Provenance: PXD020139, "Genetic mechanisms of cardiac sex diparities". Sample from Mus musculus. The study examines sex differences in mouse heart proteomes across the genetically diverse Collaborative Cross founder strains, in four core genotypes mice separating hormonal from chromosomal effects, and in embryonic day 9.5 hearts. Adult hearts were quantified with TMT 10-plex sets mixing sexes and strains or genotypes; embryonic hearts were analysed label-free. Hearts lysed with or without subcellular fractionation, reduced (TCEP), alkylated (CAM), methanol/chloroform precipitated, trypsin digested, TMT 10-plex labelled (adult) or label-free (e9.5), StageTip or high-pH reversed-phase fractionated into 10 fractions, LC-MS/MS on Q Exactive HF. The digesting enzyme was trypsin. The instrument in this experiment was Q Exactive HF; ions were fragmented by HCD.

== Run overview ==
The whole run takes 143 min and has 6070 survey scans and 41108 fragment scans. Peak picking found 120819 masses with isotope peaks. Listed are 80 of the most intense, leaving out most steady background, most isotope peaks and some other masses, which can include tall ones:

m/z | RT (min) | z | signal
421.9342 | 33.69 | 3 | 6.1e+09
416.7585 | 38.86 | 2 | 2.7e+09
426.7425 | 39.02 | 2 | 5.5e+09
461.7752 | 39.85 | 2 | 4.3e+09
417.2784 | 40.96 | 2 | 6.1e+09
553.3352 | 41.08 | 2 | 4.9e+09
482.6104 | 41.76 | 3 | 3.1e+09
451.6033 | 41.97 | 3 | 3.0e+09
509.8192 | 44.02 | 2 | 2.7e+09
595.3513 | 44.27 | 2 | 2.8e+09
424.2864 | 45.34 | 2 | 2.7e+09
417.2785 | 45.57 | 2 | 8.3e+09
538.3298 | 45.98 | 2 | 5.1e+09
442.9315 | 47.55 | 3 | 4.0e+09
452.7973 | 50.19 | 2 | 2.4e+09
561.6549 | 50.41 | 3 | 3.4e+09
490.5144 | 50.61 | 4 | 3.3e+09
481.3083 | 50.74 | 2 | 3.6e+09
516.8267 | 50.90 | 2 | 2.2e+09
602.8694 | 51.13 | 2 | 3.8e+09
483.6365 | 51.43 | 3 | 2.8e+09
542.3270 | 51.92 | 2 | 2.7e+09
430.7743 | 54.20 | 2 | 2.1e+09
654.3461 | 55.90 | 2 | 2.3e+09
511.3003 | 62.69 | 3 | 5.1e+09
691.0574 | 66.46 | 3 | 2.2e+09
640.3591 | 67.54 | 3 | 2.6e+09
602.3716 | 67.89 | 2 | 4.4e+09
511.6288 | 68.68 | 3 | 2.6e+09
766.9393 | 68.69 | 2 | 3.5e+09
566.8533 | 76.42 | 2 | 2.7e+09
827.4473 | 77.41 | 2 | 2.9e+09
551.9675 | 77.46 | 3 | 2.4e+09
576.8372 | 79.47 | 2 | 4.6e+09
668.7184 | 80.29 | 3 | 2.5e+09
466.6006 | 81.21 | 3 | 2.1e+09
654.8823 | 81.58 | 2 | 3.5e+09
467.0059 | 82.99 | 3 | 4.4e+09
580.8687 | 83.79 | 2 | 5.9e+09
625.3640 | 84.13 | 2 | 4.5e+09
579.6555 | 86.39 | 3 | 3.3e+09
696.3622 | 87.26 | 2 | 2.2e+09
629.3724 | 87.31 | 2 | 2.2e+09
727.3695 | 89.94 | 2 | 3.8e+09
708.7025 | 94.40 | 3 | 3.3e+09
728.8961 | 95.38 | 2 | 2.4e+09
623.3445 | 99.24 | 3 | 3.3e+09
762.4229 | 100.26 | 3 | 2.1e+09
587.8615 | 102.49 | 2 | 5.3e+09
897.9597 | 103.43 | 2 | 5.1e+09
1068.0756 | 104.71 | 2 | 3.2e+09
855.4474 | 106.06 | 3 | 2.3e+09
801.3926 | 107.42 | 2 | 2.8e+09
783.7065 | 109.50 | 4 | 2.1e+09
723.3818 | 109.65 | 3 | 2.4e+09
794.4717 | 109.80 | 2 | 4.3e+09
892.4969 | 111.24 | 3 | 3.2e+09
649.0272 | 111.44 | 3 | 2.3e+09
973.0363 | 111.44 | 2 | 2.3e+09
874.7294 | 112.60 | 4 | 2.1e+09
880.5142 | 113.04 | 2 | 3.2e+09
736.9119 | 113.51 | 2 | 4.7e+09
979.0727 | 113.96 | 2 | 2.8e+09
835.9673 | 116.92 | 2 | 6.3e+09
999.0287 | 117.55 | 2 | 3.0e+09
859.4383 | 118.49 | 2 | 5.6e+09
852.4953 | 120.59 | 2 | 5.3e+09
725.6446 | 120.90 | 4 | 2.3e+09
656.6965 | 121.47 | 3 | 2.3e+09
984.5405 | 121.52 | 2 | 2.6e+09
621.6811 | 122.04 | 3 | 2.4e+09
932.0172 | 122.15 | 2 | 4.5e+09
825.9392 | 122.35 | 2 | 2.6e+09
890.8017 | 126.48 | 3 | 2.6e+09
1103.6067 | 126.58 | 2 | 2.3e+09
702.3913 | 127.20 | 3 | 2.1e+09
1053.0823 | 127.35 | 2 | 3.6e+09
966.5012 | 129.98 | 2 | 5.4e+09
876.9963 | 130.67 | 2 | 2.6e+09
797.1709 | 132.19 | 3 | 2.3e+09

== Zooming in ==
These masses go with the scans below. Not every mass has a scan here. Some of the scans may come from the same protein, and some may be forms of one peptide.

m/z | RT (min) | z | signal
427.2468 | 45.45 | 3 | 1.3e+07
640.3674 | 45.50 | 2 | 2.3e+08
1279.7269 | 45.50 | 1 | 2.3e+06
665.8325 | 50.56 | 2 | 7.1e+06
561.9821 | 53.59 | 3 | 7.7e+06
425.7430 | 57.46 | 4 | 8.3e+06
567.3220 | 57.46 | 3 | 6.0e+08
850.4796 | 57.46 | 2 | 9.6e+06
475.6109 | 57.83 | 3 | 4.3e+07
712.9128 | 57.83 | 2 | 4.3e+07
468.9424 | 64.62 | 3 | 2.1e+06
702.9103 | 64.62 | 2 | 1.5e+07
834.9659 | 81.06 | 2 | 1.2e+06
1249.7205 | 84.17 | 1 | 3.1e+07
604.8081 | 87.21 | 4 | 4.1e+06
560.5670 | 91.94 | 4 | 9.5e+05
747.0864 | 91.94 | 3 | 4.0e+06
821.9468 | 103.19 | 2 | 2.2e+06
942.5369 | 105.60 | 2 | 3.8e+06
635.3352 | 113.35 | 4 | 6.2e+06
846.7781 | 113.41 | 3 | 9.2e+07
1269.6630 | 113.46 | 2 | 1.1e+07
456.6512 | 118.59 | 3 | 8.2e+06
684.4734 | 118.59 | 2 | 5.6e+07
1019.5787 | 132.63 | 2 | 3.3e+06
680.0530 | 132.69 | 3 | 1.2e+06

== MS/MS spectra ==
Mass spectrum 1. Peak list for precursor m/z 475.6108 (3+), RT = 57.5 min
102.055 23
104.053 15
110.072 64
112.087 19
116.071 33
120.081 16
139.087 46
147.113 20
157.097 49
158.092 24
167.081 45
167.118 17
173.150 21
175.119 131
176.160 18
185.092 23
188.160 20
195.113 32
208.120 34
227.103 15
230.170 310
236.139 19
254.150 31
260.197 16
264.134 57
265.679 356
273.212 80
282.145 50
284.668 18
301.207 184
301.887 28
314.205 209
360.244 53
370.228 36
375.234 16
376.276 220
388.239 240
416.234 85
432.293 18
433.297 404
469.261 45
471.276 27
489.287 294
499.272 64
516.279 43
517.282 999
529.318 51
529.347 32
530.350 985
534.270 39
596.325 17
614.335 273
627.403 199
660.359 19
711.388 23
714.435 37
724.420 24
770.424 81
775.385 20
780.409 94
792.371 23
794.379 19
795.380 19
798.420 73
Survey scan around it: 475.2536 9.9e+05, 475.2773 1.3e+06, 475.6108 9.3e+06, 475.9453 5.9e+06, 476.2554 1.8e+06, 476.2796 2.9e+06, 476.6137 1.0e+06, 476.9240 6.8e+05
Interpreted peaks:
376.276 → y1
433.297 → y2
530.350 → y3
265.679 → y3++
627.403 → y4
314.205 → y4++
714.435 → y5
301.207 → b1
388.239 → b2
517.282 → b3
614.335 → b4
711.388 → b5
798.420 → b6
370.228 → b2-H2O
499.272 → b3-H2O
596.325 → b4-H2O
780.409 → b6-H2O
273.212 → a1
360.244 → a2
489.287 → a3
770.424 → a6
157.097 → internal-PS-CO
167.081 → internal-PS-H2O
167.118 → internal-PP-CO
185.092 → internal-PS
195.113 → internal-PP
227.103 → internal-EP
264.134 → internal-PPS-H2O
282.145 → internal-PPS
102.055 → E immonium
230.170 → intact tag
Putative peptide: (tmt)-ASEPPSPPGK(tmt) - 99%

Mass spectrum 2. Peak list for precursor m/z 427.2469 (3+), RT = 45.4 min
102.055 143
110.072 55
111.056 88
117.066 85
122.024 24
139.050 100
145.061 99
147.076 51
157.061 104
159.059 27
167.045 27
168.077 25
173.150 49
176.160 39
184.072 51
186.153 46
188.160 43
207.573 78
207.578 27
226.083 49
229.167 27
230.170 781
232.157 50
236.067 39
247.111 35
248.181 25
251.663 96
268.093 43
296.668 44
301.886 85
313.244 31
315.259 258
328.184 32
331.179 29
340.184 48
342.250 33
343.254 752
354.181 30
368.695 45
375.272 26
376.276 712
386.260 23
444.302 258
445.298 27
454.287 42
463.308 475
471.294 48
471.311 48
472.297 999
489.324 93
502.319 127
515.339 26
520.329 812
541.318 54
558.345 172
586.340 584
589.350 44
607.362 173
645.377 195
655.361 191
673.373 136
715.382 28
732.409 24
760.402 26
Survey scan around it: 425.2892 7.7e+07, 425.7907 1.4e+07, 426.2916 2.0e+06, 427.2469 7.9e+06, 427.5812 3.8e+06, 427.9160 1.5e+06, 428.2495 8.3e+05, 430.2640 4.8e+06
Interpreted peaks:
376.276 → y1
463.308 → y2
232.157 → y2++
520.329 → y3
607.362 → y4
343.254 → b1
472.297 → b2
586.340 → b3
673.373 → b4
760.402 → b5
445.298 → y2-H2O
502.319 → y3-H2O
251.663 → y3-H2O++
589.350 → y4-H2O
454.287 → b2-H2O
655.361 → b4-H2O
315.259 → a1
444.302 → a2
558.345 → a3
645.377 → a4
732.409 → a5
117.066 → internal-SG-CO
145.061 → internal-SG
102.055 → E immonium
230.170 → intact tag
Putative peptide: (tmt)-LENSSGSK(tmt) - 99%

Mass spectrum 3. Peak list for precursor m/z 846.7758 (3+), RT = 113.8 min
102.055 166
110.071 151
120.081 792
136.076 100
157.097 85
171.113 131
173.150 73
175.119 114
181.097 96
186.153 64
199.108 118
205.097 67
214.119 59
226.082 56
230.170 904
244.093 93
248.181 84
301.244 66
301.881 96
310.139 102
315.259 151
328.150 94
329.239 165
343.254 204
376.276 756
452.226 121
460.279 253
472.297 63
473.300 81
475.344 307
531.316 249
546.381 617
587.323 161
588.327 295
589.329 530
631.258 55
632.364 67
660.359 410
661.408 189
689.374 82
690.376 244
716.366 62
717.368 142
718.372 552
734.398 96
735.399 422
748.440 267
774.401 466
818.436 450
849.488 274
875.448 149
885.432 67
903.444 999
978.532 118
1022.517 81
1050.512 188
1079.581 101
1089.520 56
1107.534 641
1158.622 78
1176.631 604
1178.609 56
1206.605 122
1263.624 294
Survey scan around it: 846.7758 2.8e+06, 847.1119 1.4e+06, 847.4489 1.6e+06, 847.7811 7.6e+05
Interpreted peaks:
376.276 → y1
475.344 → y2
546.381 → y3
661.408 → y4
748.440 → y5
849.488 → y6
978.532 → y7
1079.581 → y8
1176.631 → y9
818.436 → y14++
329.239 → b1
460.279 → b2
531.316 → b3
660.359 → b4
774.401 → b5
903.444 → b6
1050.512 → b7
1107.534 → b8
1206.605 → b9
1263.624 → b10
1158.622 → y9-H2O
885.432 → b6-H2O
1089.520 → b8-H2O
301.244 → a1
632.364 → a4
875.448 → a6
1022.517 → a7
1178.609 → a9
157.097 → internal-GV
171.113 → internal-AV
181.097 → internal-PT-H2O
199.108 → internal-PT
205.097 → internal-FG
214.119 → internal-GVG
226.082 → internal-EN-H2O
244.093 → internal-EN
310.139 → internal-PTE-H2O
328.150 → internal-PTE
631.258 → internal-PTETSD
102.055 → E immonium
120.081 → F immonium
230.170 → intact tag
Putative peptide: (tmt)-VMAENEFGVGVPTETSDAVK(tmt) - 99%

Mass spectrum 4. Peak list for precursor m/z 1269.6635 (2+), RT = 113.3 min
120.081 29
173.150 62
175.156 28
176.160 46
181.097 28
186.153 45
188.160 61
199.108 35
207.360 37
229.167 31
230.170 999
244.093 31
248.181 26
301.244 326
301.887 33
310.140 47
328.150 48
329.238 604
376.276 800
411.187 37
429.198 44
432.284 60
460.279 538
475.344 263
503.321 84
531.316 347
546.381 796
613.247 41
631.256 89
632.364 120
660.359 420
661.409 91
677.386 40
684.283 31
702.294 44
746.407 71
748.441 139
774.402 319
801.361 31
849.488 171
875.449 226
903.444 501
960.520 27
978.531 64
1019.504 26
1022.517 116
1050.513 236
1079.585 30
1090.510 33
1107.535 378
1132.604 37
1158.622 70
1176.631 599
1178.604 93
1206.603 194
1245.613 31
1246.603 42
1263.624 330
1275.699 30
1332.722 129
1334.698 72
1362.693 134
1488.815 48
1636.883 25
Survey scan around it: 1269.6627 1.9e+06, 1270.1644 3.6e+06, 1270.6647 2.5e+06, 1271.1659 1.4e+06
The same neutral mass as scan 3, in a different charge state and at about the same time. Shared peaks include that scan's y2, y3, y4, y5, y6, y7, y8 and y9.
Interpreted peaks:
376.276 → y1
475.344 → y2
546.381 → y3
661.409 → y4
748.441 → y5
849.488 → y6
978.531 → y7
1079.585 → y8
1176.631 → y9
1275.699 → y10
1332.722 → y11
1488.815 → y13
329.238 → b1
460.279 → b2
531.316 → b3
660.359 → b4
774.402 → b5
903.444 → b6
1050.513 → b7
1107.535 → b8
1206.603 → b9
1263.624 → b10
1362.693 → b11
960.520 → y7-H2O
1158.622 → y9-H2O
1090.510 → b8-NH3
1245.613 → b10-H2O
1246.603 → b10-NH3
301.244 → a1
432.284 → a2
503.321 → a3
632.364 → a4
746.407 → a5
875.449 → a6
1022.517 → a7
1178.604 → a9
1334.698 → a11
181.097 → internal-PT-H2O
199.108 → internal-PT
244.093 → internal-EN
310.140 → internal-PTE-H2O
328.150 → internal-PTE
429.198 → internal-PTET
631.256 → internal-PTETSD
120.081 → F immonium
230.170 → intact tag
Putative peptide: (tmt)-VMAENEFGVGVPTETSDAVK(tmt) - 99%

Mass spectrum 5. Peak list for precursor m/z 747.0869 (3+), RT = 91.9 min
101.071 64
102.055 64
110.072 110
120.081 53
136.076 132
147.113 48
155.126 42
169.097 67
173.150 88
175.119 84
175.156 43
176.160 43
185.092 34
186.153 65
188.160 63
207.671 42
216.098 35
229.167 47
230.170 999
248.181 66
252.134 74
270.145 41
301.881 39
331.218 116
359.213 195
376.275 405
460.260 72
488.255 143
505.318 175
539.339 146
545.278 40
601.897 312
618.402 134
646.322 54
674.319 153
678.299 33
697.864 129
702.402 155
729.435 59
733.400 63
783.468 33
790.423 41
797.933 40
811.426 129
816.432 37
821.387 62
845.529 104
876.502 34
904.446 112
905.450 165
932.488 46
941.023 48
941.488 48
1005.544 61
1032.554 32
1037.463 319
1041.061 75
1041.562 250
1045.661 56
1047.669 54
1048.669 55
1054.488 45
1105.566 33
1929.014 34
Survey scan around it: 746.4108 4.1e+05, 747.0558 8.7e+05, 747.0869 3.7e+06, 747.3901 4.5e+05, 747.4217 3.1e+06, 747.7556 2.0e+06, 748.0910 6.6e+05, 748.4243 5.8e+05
Interpreted peaks:
376.275 → y1
505.318 → y2
618.402 → y3
845.529 → y5
601.897 → y6++
783.468 → y9++
876.502 → y11++
941.023 → y12++
359.213 → b1
488.255 → b2
545.278 → b3
674.319 → b4
821.387 → b5
1037.463 → b7
697.864 → b8++
811.426 → b10++
932.488 → b12++
729.435 → y4-NH3
331.218 → a1
460.260 → a2
646.322 → a4
101.071 → Q immonium
102.055 → E immonium
120.081 → F immonium
230.170 → intact tag
Putative peptide: (tmt)-EEGEFTDK(tmt)VQIEK(tmt) - 99%

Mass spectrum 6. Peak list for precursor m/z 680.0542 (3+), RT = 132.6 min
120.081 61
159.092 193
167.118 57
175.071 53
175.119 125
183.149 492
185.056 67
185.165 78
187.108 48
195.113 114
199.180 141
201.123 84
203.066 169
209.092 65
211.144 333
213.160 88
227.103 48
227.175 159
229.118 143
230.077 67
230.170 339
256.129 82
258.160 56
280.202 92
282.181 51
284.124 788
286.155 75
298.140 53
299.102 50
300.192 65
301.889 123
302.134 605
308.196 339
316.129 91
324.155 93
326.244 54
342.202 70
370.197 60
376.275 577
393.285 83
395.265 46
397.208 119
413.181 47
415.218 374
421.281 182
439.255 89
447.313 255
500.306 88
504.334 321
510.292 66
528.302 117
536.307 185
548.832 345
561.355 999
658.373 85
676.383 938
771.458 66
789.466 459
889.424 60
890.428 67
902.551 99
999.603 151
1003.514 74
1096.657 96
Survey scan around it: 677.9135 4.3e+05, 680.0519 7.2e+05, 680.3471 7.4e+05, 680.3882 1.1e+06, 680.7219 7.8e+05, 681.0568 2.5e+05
Interpreted peaks:
376.275 → y1
447.313 → y2
504.334 → y3
561.355 → y4
676.383 → y5
789.466 → y6
902.551 → y7
999.603 → y8
500.306 → y8++
1096.657 → y9
548.832 → y9++
203.066 → b2
302.134 → b3
415.218 → b4
528.302 → b5
658.373 → y5-H2O
771.458 → y6-H2O
185.056 → b2-H2O
284.124 → b3-H2O
397.208 → b4-H2O
510.292 → b5-H2O
175.071 → a2
167.118 → internal-PP-CO
183.149 → internal-PI-CO
185.165 → internal-VL-CO
187.108 → internal-SV
195.113 → internal-PP
199.180 → internal-LL-CO
201.123 → internal-ID-CO
209.092 → internal-EP-H2O
211.144 → internal-PI
213.160 → internal-VL
227.103 → internal-EP
227.175 → internal-LL
229.118 → internal-ID
230.077 → internal-DGG
258.160 → internal-VW-CO
282.181 → internal-SVL-H2O
286.155 → internal-VW
300.192 → internal-SVL
308.196 → internal-PPI
316.129 → internal-WE
324.155 → internal-EPP
326.244 → internal-VLL
342.202 → internal-IID
413.181 → internal-WEP
421.281 → internal-PPII
439.255 → internal-PIID
536.307 → internal-PPIID
159.092 → W immonium
230.170 → intact tag
Putative peptide: DSVLLVWEPPIIDGGAK(tmt) - 99%

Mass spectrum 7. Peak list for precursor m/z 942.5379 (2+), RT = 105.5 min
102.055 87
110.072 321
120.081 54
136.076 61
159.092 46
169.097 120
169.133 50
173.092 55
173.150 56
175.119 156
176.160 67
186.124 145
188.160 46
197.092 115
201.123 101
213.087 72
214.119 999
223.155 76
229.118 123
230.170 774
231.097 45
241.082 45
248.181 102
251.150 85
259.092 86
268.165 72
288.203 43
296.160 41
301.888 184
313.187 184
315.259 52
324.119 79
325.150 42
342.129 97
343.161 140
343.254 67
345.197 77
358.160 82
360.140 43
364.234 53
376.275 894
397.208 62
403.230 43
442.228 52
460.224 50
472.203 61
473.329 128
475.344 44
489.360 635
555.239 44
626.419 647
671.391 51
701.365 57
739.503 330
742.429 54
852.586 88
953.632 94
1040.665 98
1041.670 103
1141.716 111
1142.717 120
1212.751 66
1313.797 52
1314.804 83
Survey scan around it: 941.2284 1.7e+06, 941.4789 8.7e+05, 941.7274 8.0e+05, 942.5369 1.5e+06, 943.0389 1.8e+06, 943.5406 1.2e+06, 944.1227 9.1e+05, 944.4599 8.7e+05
Interpreted peaks:
376.275 → y1
489.360 → y2
626.419 → y3
739.503 → y4
852.586 → y5
953.632 → y6
1040.665 → y7
1141.716 → y8
1212.751 → y9
1313.797 → y10
214.119 → b2
313.187 → b3
442.228 → b4
197.092 → b2-NH3
296.160 → b3-NH3
186.124 → a2
173.092 → internal-TA
201.123 → internal-VE-CO
213.087 → internal-ET-H2O
223.155 → internal-LH-CO
229.118 → internal-VE
231.097 → internal-ET
241.082 → internal-EE-H2O
251.150 → internal-LH
259.092 → internal-EE
325.150 → internal-NVE-H2O
342.129 → internal-EET-H2O
343.161 → internal-NVE
358.160 → internal-VEE
360.140 → internal-EET
364.234 → internal-ILH
472.203 → internal-NVEE
102.055 → E immonium
110.072 → H immonium
230.170 → intact tag
1041.670 → y7 isotope
1142.717 → y8 isotope
1314.804 → y10 isotope
Putative peptide: VNVEETATSTILHIK(tmt) - 99%

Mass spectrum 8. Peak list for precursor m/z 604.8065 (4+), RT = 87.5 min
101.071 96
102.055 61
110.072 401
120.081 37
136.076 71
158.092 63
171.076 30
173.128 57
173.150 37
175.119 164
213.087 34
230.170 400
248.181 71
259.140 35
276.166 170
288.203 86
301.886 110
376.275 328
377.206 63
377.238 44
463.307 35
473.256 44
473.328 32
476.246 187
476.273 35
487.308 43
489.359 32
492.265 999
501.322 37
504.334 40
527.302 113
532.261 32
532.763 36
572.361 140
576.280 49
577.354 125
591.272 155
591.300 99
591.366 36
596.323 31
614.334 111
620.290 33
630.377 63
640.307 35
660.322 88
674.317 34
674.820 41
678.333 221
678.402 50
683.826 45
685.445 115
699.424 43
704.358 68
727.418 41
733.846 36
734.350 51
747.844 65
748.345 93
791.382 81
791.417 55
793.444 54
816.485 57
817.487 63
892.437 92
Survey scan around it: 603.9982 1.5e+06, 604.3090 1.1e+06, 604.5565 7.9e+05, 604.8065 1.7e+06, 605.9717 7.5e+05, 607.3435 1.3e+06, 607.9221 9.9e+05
Interpreted peaks: no assignments
Putative peptide: unassigned

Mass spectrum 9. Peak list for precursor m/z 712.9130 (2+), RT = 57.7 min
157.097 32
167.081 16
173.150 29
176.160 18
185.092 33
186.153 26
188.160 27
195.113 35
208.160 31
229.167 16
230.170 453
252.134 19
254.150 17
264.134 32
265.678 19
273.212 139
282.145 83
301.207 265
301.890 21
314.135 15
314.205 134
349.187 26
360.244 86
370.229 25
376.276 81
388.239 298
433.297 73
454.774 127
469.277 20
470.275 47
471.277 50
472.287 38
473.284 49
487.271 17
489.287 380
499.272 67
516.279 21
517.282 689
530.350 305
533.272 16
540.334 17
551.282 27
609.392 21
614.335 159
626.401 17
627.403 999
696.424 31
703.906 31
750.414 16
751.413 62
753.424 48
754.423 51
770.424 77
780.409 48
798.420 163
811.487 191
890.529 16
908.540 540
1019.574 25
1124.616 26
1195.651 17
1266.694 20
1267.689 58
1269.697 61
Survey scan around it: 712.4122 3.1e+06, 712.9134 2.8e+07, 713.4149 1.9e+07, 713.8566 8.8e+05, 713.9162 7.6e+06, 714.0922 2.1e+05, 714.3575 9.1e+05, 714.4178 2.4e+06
Same neutral mass as scan 1, at another charge and at about the same time. Recurring here: that scan's b2, b3, b4, b6, y1, y2, y3 and y4.
Interpreted peaks:
376.276 → y1
433.297 → y2
530.350 → y3
627.403 → y4
811.487 → y6
908.540 → y7
454.774 → y7++
1124.616 → y9
301.207 → b1
388.239 → b2
517.282 → b3
614.335 → b4
798.420 → b6
609.392 → y4-H2O
696.424 → y5-H2O
890.529 → y7-H2O
1019.574 → y8-H2O
370.229 → b2-H2O
499.272 → b3-H2O
780.409 → b6-H2O
273.212 → a1
360.244 → a2
489.287 → a3
770.424 → a6
703.906 → parent-H2O++
157.097 → internal-PS-CO
167.081 → internal-PS-H2O
185.092 → internal-PS
195.113 → internal-PP
252.134 → internal-PPG
264.134 → internal-PPS-H2O
282.145 → internal-PPS
314.135 → internal-SEP
533.272 → internal-PPSPPG
230.170 → intact tag
Putative peptide: (tmt)-ASEPPSPPGK(tmt) - 99%

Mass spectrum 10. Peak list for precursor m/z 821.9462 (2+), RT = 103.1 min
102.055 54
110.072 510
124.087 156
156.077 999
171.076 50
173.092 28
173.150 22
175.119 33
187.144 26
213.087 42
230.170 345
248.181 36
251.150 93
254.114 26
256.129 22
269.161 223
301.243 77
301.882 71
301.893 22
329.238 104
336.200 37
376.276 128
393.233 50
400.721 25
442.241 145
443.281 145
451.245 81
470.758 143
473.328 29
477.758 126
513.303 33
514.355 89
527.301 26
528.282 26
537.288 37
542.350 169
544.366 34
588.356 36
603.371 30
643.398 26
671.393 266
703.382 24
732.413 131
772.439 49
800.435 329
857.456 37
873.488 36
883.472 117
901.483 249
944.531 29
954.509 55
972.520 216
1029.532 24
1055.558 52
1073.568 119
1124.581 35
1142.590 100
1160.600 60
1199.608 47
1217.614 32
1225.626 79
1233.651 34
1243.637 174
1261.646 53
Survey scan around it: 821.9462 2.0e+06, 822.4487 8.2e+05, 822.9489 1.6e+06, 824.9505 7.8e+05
Interpreted peaks:
156.077 → y1
269.161 → y2
329.238 → b1
443.281 → b2
542.350 → b3
671.393 → b4
800.435 → b5
901.483 → b6
972.520 → b7
1073.568 → b8
1160.600 → b9
1261.646 → b10
251.150 → y2-H2O
883.472 → b6-H2O
954.509 → b7-H2O
1055.558 → b8-H2O
1142.590 → b9-H2O
1243.637 → b10-H2O
301.243 → a1
514.355 → a3
643.398 → a4
772.439 → a5
873.488 → a6
944.531 → a7
1233.651 → a10
173.092 → internal-TA
102.055 → E immonium
110.072 → H immonium
230.170 → intact tag
Putative peptide: (tmt)-VNVEETATSTILH - 99%

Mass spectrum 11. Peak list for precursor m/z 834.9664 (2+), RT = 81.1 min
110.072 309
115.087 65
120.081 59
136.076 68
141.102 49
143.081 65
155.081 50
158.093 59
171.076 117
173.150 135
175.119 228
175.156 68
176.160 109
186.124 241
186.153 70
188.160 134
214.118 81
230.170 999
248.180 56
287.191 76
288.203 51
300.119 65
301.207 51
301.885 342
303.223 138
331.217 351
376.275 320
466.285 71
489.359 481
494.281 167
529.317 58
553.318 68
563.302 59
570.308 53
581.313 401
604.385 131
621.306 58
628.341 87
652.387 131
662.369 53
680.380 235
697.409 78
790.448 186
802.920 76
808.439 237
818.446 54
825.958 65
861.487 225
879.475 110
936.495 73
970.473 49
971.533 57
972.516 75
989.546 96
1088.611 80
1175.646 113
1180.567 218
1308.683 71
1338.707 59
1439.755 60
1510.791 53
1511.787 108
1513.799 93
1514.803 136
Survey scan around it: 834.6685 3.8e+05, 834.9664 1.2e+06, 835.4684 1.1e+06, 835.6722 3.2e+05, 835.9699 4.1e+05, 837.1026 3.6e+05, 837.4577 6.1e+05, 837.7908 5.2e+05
Interpreted peaks:
376.275 → y1
489.359 → y2
604.385 → y3
790.448 → y5
861.487 → y6
989.546 → y7
1088.611 → y8
1175.646 → y9
1338.707 → y10
331.217 → b1
494.281 → b2
581.313 → b3
680.380 → b4
808.439 → b5
879.475 → b6
936.495 → b7
1180.567 → b9
971.533 → y7-H2O
972.516 → y7-NH3
563.302 → b3-H2O
662.369 → b4-H2O
303.223 → a1
466.285 → a2
553.318 → a3
652.387 → a4
825.958 → parent-H2O++
136.076 → Y immonium
230.170 → intact tag
Putative peptide: (tmt)-TYSVQAGEDLK(tmt) - 99%

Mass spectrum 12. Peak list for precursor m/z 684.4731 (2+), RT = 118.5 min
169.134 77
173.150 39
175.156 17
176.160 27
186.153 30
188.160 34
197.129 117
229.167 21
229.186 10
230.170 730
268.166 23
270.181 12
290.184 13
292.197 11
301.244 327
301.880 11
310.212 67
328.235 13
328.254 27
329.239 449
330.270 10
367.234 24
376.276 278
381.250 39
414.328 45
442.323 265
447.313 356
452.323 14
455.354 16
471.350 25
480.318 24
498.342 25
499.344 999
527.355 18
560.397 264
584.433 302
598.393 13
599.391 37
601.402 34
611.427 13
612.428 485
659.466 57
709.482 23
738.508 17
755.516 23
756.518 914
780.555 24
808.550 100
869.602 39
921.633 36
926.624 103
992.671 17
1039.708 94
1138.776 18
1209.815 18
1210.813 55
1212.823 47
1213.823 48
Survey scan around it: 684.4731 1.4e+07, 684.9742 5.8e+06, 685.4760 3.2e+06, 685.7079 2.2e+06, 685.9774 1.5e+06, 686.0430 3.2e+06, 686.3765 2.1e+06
Interpreted peaks:
376.276 → y1
447.313 → y2
560.397 → y3
659.466 → y4
756.518 → y5
869.602 → y6
926.624 → y7
1039.708 → y8
329.239 → b1
442.323 → b2
499.344 → b3
612.428 → b4
709.482 → b5
808.550 → b6
921.633 → b7
992.671 → b8
301.244 → a1
414.328 → a2
471.350 → a3
584.433 → a4
780.555 → a6
169.134 → internal-PV-CO
197.129 → internal-PV
268.166 → internal-GIP
310.212 → internal-IPV
367.234 → internal-GIPV
381.250 → internal-LGIP
230.170 → intact tag
Putative peptide: (tmt)-VLGIPVIAK(tmt) - 99%

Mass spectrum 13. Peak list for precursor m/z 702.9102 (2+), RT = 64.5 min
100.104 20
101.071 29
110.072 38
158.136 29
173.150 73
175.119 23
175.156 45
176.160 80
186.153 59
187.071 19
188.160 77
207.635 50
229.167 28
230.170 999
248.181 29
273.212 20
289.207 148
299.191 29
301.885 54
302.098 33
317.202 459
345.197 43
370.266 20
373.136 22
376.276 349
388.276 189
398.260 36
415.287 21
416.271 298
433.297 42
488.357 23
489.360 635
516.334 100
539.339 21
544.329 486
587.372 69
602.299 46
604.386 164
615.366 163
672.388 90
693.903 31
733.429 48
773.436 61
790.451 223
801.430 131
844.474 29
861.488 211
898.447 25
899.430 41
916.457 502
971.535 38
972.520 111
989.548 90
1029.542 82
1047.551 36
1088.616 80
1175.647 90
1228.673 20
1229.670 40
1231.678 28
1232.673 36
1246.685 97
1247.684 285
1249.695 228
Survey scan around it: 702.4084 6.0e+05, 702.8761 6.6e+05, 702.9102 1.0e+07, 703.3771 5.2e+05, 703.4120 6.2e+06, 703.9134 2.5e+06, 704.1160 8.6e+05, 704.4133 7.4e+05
Relative to scan 11, this peptide measures about 264.11 Da lighter. Shared peaks include scan 11's y1, y2, y3, y5, y6, y7 and y8. Moved by the same mass: scan 11's b3 to 317.202 (b1 here), b4 to 416.271 (b2 here), b5 to 544.329 (b3 here), b6 to 615.366 (b4 here), b7 to 672.388 (b5 here).
Interpreted peaks:
376.276 → y1
489.360 → y2
604.386 → y3
733.429 → y4
790.451 → y5
861.488 → y6
989.548 → y7
1088.616 → y8
317.202 → b1
416.271 → b2
544.329 → b3
615.366 → b4
672.388 → b5
801.430 → b6
916.457 → b7
1029.542 → b8
971.535 → y7-H2O
972.520 → y7-NH3
398.260 → b2-H2O
898.447 → b7-H2O
899.430 → b7-NH3
289.207 → a1
388.276 → a2
516.334 → a3
587.372 → a4
773.436 → a6
693.903 → parent-H2O++
187.071 → internal-GE
302.098 → internal-GED
373.136 → internal-AGED
101.071 → Q immonium
230.170 → intact tag
Putative peptide: (tmt)-SVQAGEDLK(tmt) - 99%

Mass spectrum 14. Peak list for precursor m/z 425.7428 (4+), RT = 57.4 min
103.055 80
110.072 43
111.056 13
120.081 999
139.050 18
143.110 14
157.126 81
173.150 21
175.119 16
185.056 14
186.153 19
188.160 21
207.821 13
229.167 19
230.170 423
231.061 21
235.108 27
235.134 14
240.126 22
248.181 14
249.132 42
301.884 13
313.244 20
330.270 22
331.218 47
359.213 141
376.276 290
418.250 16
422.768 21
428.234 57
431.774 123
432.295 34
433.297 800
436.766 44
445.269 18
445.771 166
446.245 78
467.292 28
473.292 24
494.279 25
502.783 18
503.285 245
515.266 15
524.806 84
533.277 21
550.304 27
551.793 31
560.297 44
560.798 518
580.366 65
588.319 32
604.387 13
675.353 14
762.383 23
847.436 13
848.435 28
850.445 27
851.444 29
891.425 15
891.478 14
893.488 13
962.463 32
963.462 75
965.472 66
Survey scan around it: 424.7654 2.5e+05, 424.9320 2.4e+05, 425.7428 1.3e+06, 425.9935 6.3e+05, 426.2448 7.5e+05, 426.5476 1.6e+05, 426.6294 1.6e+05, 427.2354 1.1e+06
Interpreted peaks:
376.276 → y1
433.297 → y2
580.366 → y3
359.213 → b1
446.245 → b2
533.277 → b3
445.771 → b4++
503.285 → b5++
560.798 → b6++
428.234 → b2-H2O
515.266 → b3-H2O
436.766 → b4-H2O++
494.279 → b5-H2O++
551.793 → b6-H2O++
331.218 → a1
418.250 → a2
231.061 → internal-DD
473.292 → internal-K(tmt)D
588.319 → internal-K(tmt)DD
675.353 → internal-SK(tmt)DD
120.081 → F immonium
230.170 → intact tag
Putative peptide: (tmt)-ESSK(tmt)DDFGK(tmt) - 99%

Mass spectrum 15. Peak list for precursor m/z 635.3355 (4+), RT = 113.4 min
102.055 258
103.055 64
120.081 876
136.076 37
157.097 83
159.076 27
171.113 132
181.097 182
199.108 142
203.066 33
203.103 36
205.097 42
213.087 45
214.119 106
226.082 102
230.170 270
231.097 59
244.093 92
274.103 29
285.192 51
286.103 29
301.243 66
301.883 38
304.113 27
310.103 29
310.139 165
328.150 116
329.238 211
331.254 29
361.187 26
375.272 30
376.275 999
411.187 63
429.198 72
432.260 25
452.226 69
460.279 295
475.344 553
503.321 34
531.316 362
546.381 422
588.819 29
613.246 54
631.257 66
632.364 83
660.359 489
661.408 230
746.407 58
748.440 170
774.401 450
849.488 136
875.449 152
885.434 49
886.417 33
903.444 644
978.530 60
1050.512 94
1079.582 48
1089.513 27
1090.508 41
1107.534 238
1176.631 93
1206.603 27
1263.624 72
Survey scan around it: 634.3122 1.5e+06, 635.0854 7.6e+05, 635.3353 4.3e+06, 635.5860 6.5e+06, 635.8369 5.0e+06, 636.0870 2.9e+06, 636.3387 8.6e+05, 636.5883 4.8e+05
Same neutral mass as scan 4, at another charge and at about the same time. Recurring here: that scan's y2, y3, y4, y5, y6, y7, y8 and y9.
Interpreted peaks:
376.275 → y1
475.344 → y2
546.381 → y3
661.408 → y4
748.440 → y5
849.488 → y6
978.530 → y7
1079.582 → y8
1176.631 → y9
588.819 → y9++
329.238 → b1
460.279 → b2
531.316 → b3
660.359 → b4
774.401 → b5
903.444 → b6
1050.512 → b7
1107.534 → b8
1206.603 → b9
1263.624 → b10
885.434 → b6-H2O
886.417 → b6-NH3
1090.508 → b8-NH3
301.243 → a1
503.321 → a3
632.364 → a4
746.407 → a5
875.449 → a6
157.097 → internal-GV
171.113 → internal-AV
181.097 → internal-PT-H2O
199.108 → internal-PT
203.066 → internal-SD
203.103 → internal-TE-CO
205.097 → internal-FG
213.087 → internal-TE-H2O
214.119 → internal-GVG
226.082 → internal-EN-H2O
231.097 → internal-TE
244.093 → internal-EN
274.103 → internal-SDA
286.103 → internal-TSD-H2O
304.113 → internal-TSD
310.139 → internal-PTE-H2O
328.150 → internal-PTE
361.187 → internal-FGVG
429.198 → internal-PTET
631.257 → internal-PTETSD
102.055 → E immonium
120.081 → F immonium
230.170 → intact tag
Putative peptide: (tmt)-VMAENEFGVGVPTETSDAVK(tmt) - 99%

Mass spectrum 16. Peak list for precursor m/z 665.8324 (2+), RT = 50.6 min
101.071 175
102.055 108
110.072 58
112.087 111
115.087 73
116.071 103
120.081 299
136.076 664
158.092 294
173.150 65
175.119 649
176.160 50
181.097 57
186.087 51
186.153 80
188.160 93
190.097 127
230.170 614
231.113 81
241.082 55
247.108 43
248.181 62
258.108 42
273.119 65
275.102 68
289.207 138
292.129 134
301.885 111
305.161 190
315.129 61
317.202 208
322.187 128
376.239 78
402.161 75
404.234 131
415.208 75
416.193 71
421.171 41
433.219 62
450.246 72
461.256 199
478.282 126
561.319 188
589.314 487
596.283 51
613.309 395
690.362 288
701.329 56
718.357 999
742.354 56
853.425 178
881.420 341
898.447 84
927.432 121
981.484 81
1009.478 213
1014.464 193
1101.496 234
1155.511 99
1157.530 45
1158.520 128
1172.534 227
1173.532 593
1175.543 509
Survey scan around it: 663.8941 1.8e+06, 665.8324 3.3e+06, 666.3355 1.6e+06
Interpreted peaks:
175.119 → y1
322.187 → y2
450.246 → y3
613.309 → y4
742.354 → y5
927.432 → y7
1014.464 → y8
317.202 → b1
404.234 → b2
461.256 → b3
589.314 → b4
718.357 → b5
881.420 → b6
1009.478 → b7
158.092 → y1-NH3
305.161 → y2-NH3
433.219 → y3-NH3
596.283 → y4-NH3
701.329 → b5-NH3
289.207 → a1
376.239 → a2
561.319 → a4
690.362 → a5
853.425 → a6
981.484 → a7
186.087 → internal-GQ
258.108 → internal-QE
273.119 → internal-SGQ
292.129 → internal-YQ
315.129 → internal-GQE
402.161 → internal-SGQE
421.171 → internal-QEY
101.071 → Q immonium
102.055 → E immonium
112.087 → R-NH3 immonium
120.081 → F immonium
136.076 → Y immonium
230.170 → intact tag
Putative peptide: (tmt)-SSGQEYQFR - 99%

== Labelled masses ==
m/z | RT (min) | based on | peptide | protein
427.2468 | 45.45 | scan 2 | (tmt)-LENSSGSK(tmt) | Ttn
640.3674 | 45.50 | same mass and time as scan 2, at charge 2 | (tmt)-LENSSGSK(tmt) | Ttn
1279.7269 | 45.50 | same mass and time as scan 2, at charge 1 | (tmt)-LENSSGSK(tmt) | Ttn
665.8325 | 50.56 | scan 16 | (tmt)-SSGQEYQFR | Ttn
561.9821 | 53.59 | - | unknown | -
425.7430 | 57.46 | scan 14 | (tmt)-ESSK(tmt)DDFGK(tmt) | Ttn
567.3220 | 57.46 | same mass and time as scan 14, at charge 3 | (tmt)-ESSK(tmt)DDFGK(tmt) | Ttn
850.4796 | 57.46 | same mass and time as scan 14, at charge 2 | (tmt)-ESSK(tmt)DDFGK(tmt) | Ttn
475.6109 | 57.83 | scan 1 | (tmt)-ASEPPSPPGK(tmt) | Ttn
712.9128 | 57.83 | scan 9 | (tmt)-ASEPPSPPGK(tmt) | Ttn
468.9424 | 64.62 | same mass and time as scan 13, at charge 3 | (tmt)-SVQAGEDLK(tmt) | Ttn
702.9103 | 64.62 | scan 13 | (tmt)-SVQAGEDLK(tmt) | Ttn
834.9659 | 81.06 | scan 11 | (tmt)-TYSVQAGEDLK(tmt) | Ttn
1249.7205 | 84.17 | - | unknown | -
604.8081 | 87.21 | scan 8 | unknown | -
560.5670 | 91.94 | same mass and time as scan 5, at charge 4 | (tmt)-EEGEFTDK(tmt)VQIEK(tmt) | Ttn
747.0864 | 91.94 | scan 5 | (tmt)-EEGEFTDK(tmt)VQIEK(tmt) | Ttn
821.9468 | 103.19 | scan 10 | (tmt)-VNVEETATSTILH | Ttn
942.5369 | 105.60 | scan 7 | VNVEETATSTILHIK(tmt) | Ttn
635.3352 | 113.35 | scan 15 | (tmt)-VMAENEFGVGVPTETSDAVK(tmt) | Ttn
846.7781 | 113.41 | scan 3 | (tmt)-VMAENEFGVGVPTETSDAVK(tmt) | Ttn
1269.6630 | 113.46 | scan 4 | (tmt)-VMAENEFGVGVPTETSDAVK(tmt) | Ttn
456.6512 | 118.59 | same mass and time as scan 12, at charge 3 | (tmt)-VLGIPVIAK(tmt) | Ttn
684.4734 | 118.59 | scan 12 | (tmt)-VLGIPVIAK(tmt) | Ttn
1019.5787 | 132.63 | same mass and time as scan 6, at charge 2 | DSVLLVWEPPIIDGGAK(tmt) | Ttn
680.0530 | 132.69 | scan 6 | DSVLLVWEPPIIDGGAK(tmt) | Ttn

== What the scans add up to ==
- Scans 1, 2, 3, 4, 5, 6, 7, 9, 10, 11, 12, 13, 14, 15 and 16: 12 peptides of Titin (Ttn, A2ASS6). These scans cover residues 25850-25862, 25886-25893, 25919-25935, 25978-26007, 26065-26073, 26087-26095, 26109-26119 and 26147-26170 of its 35213 residues.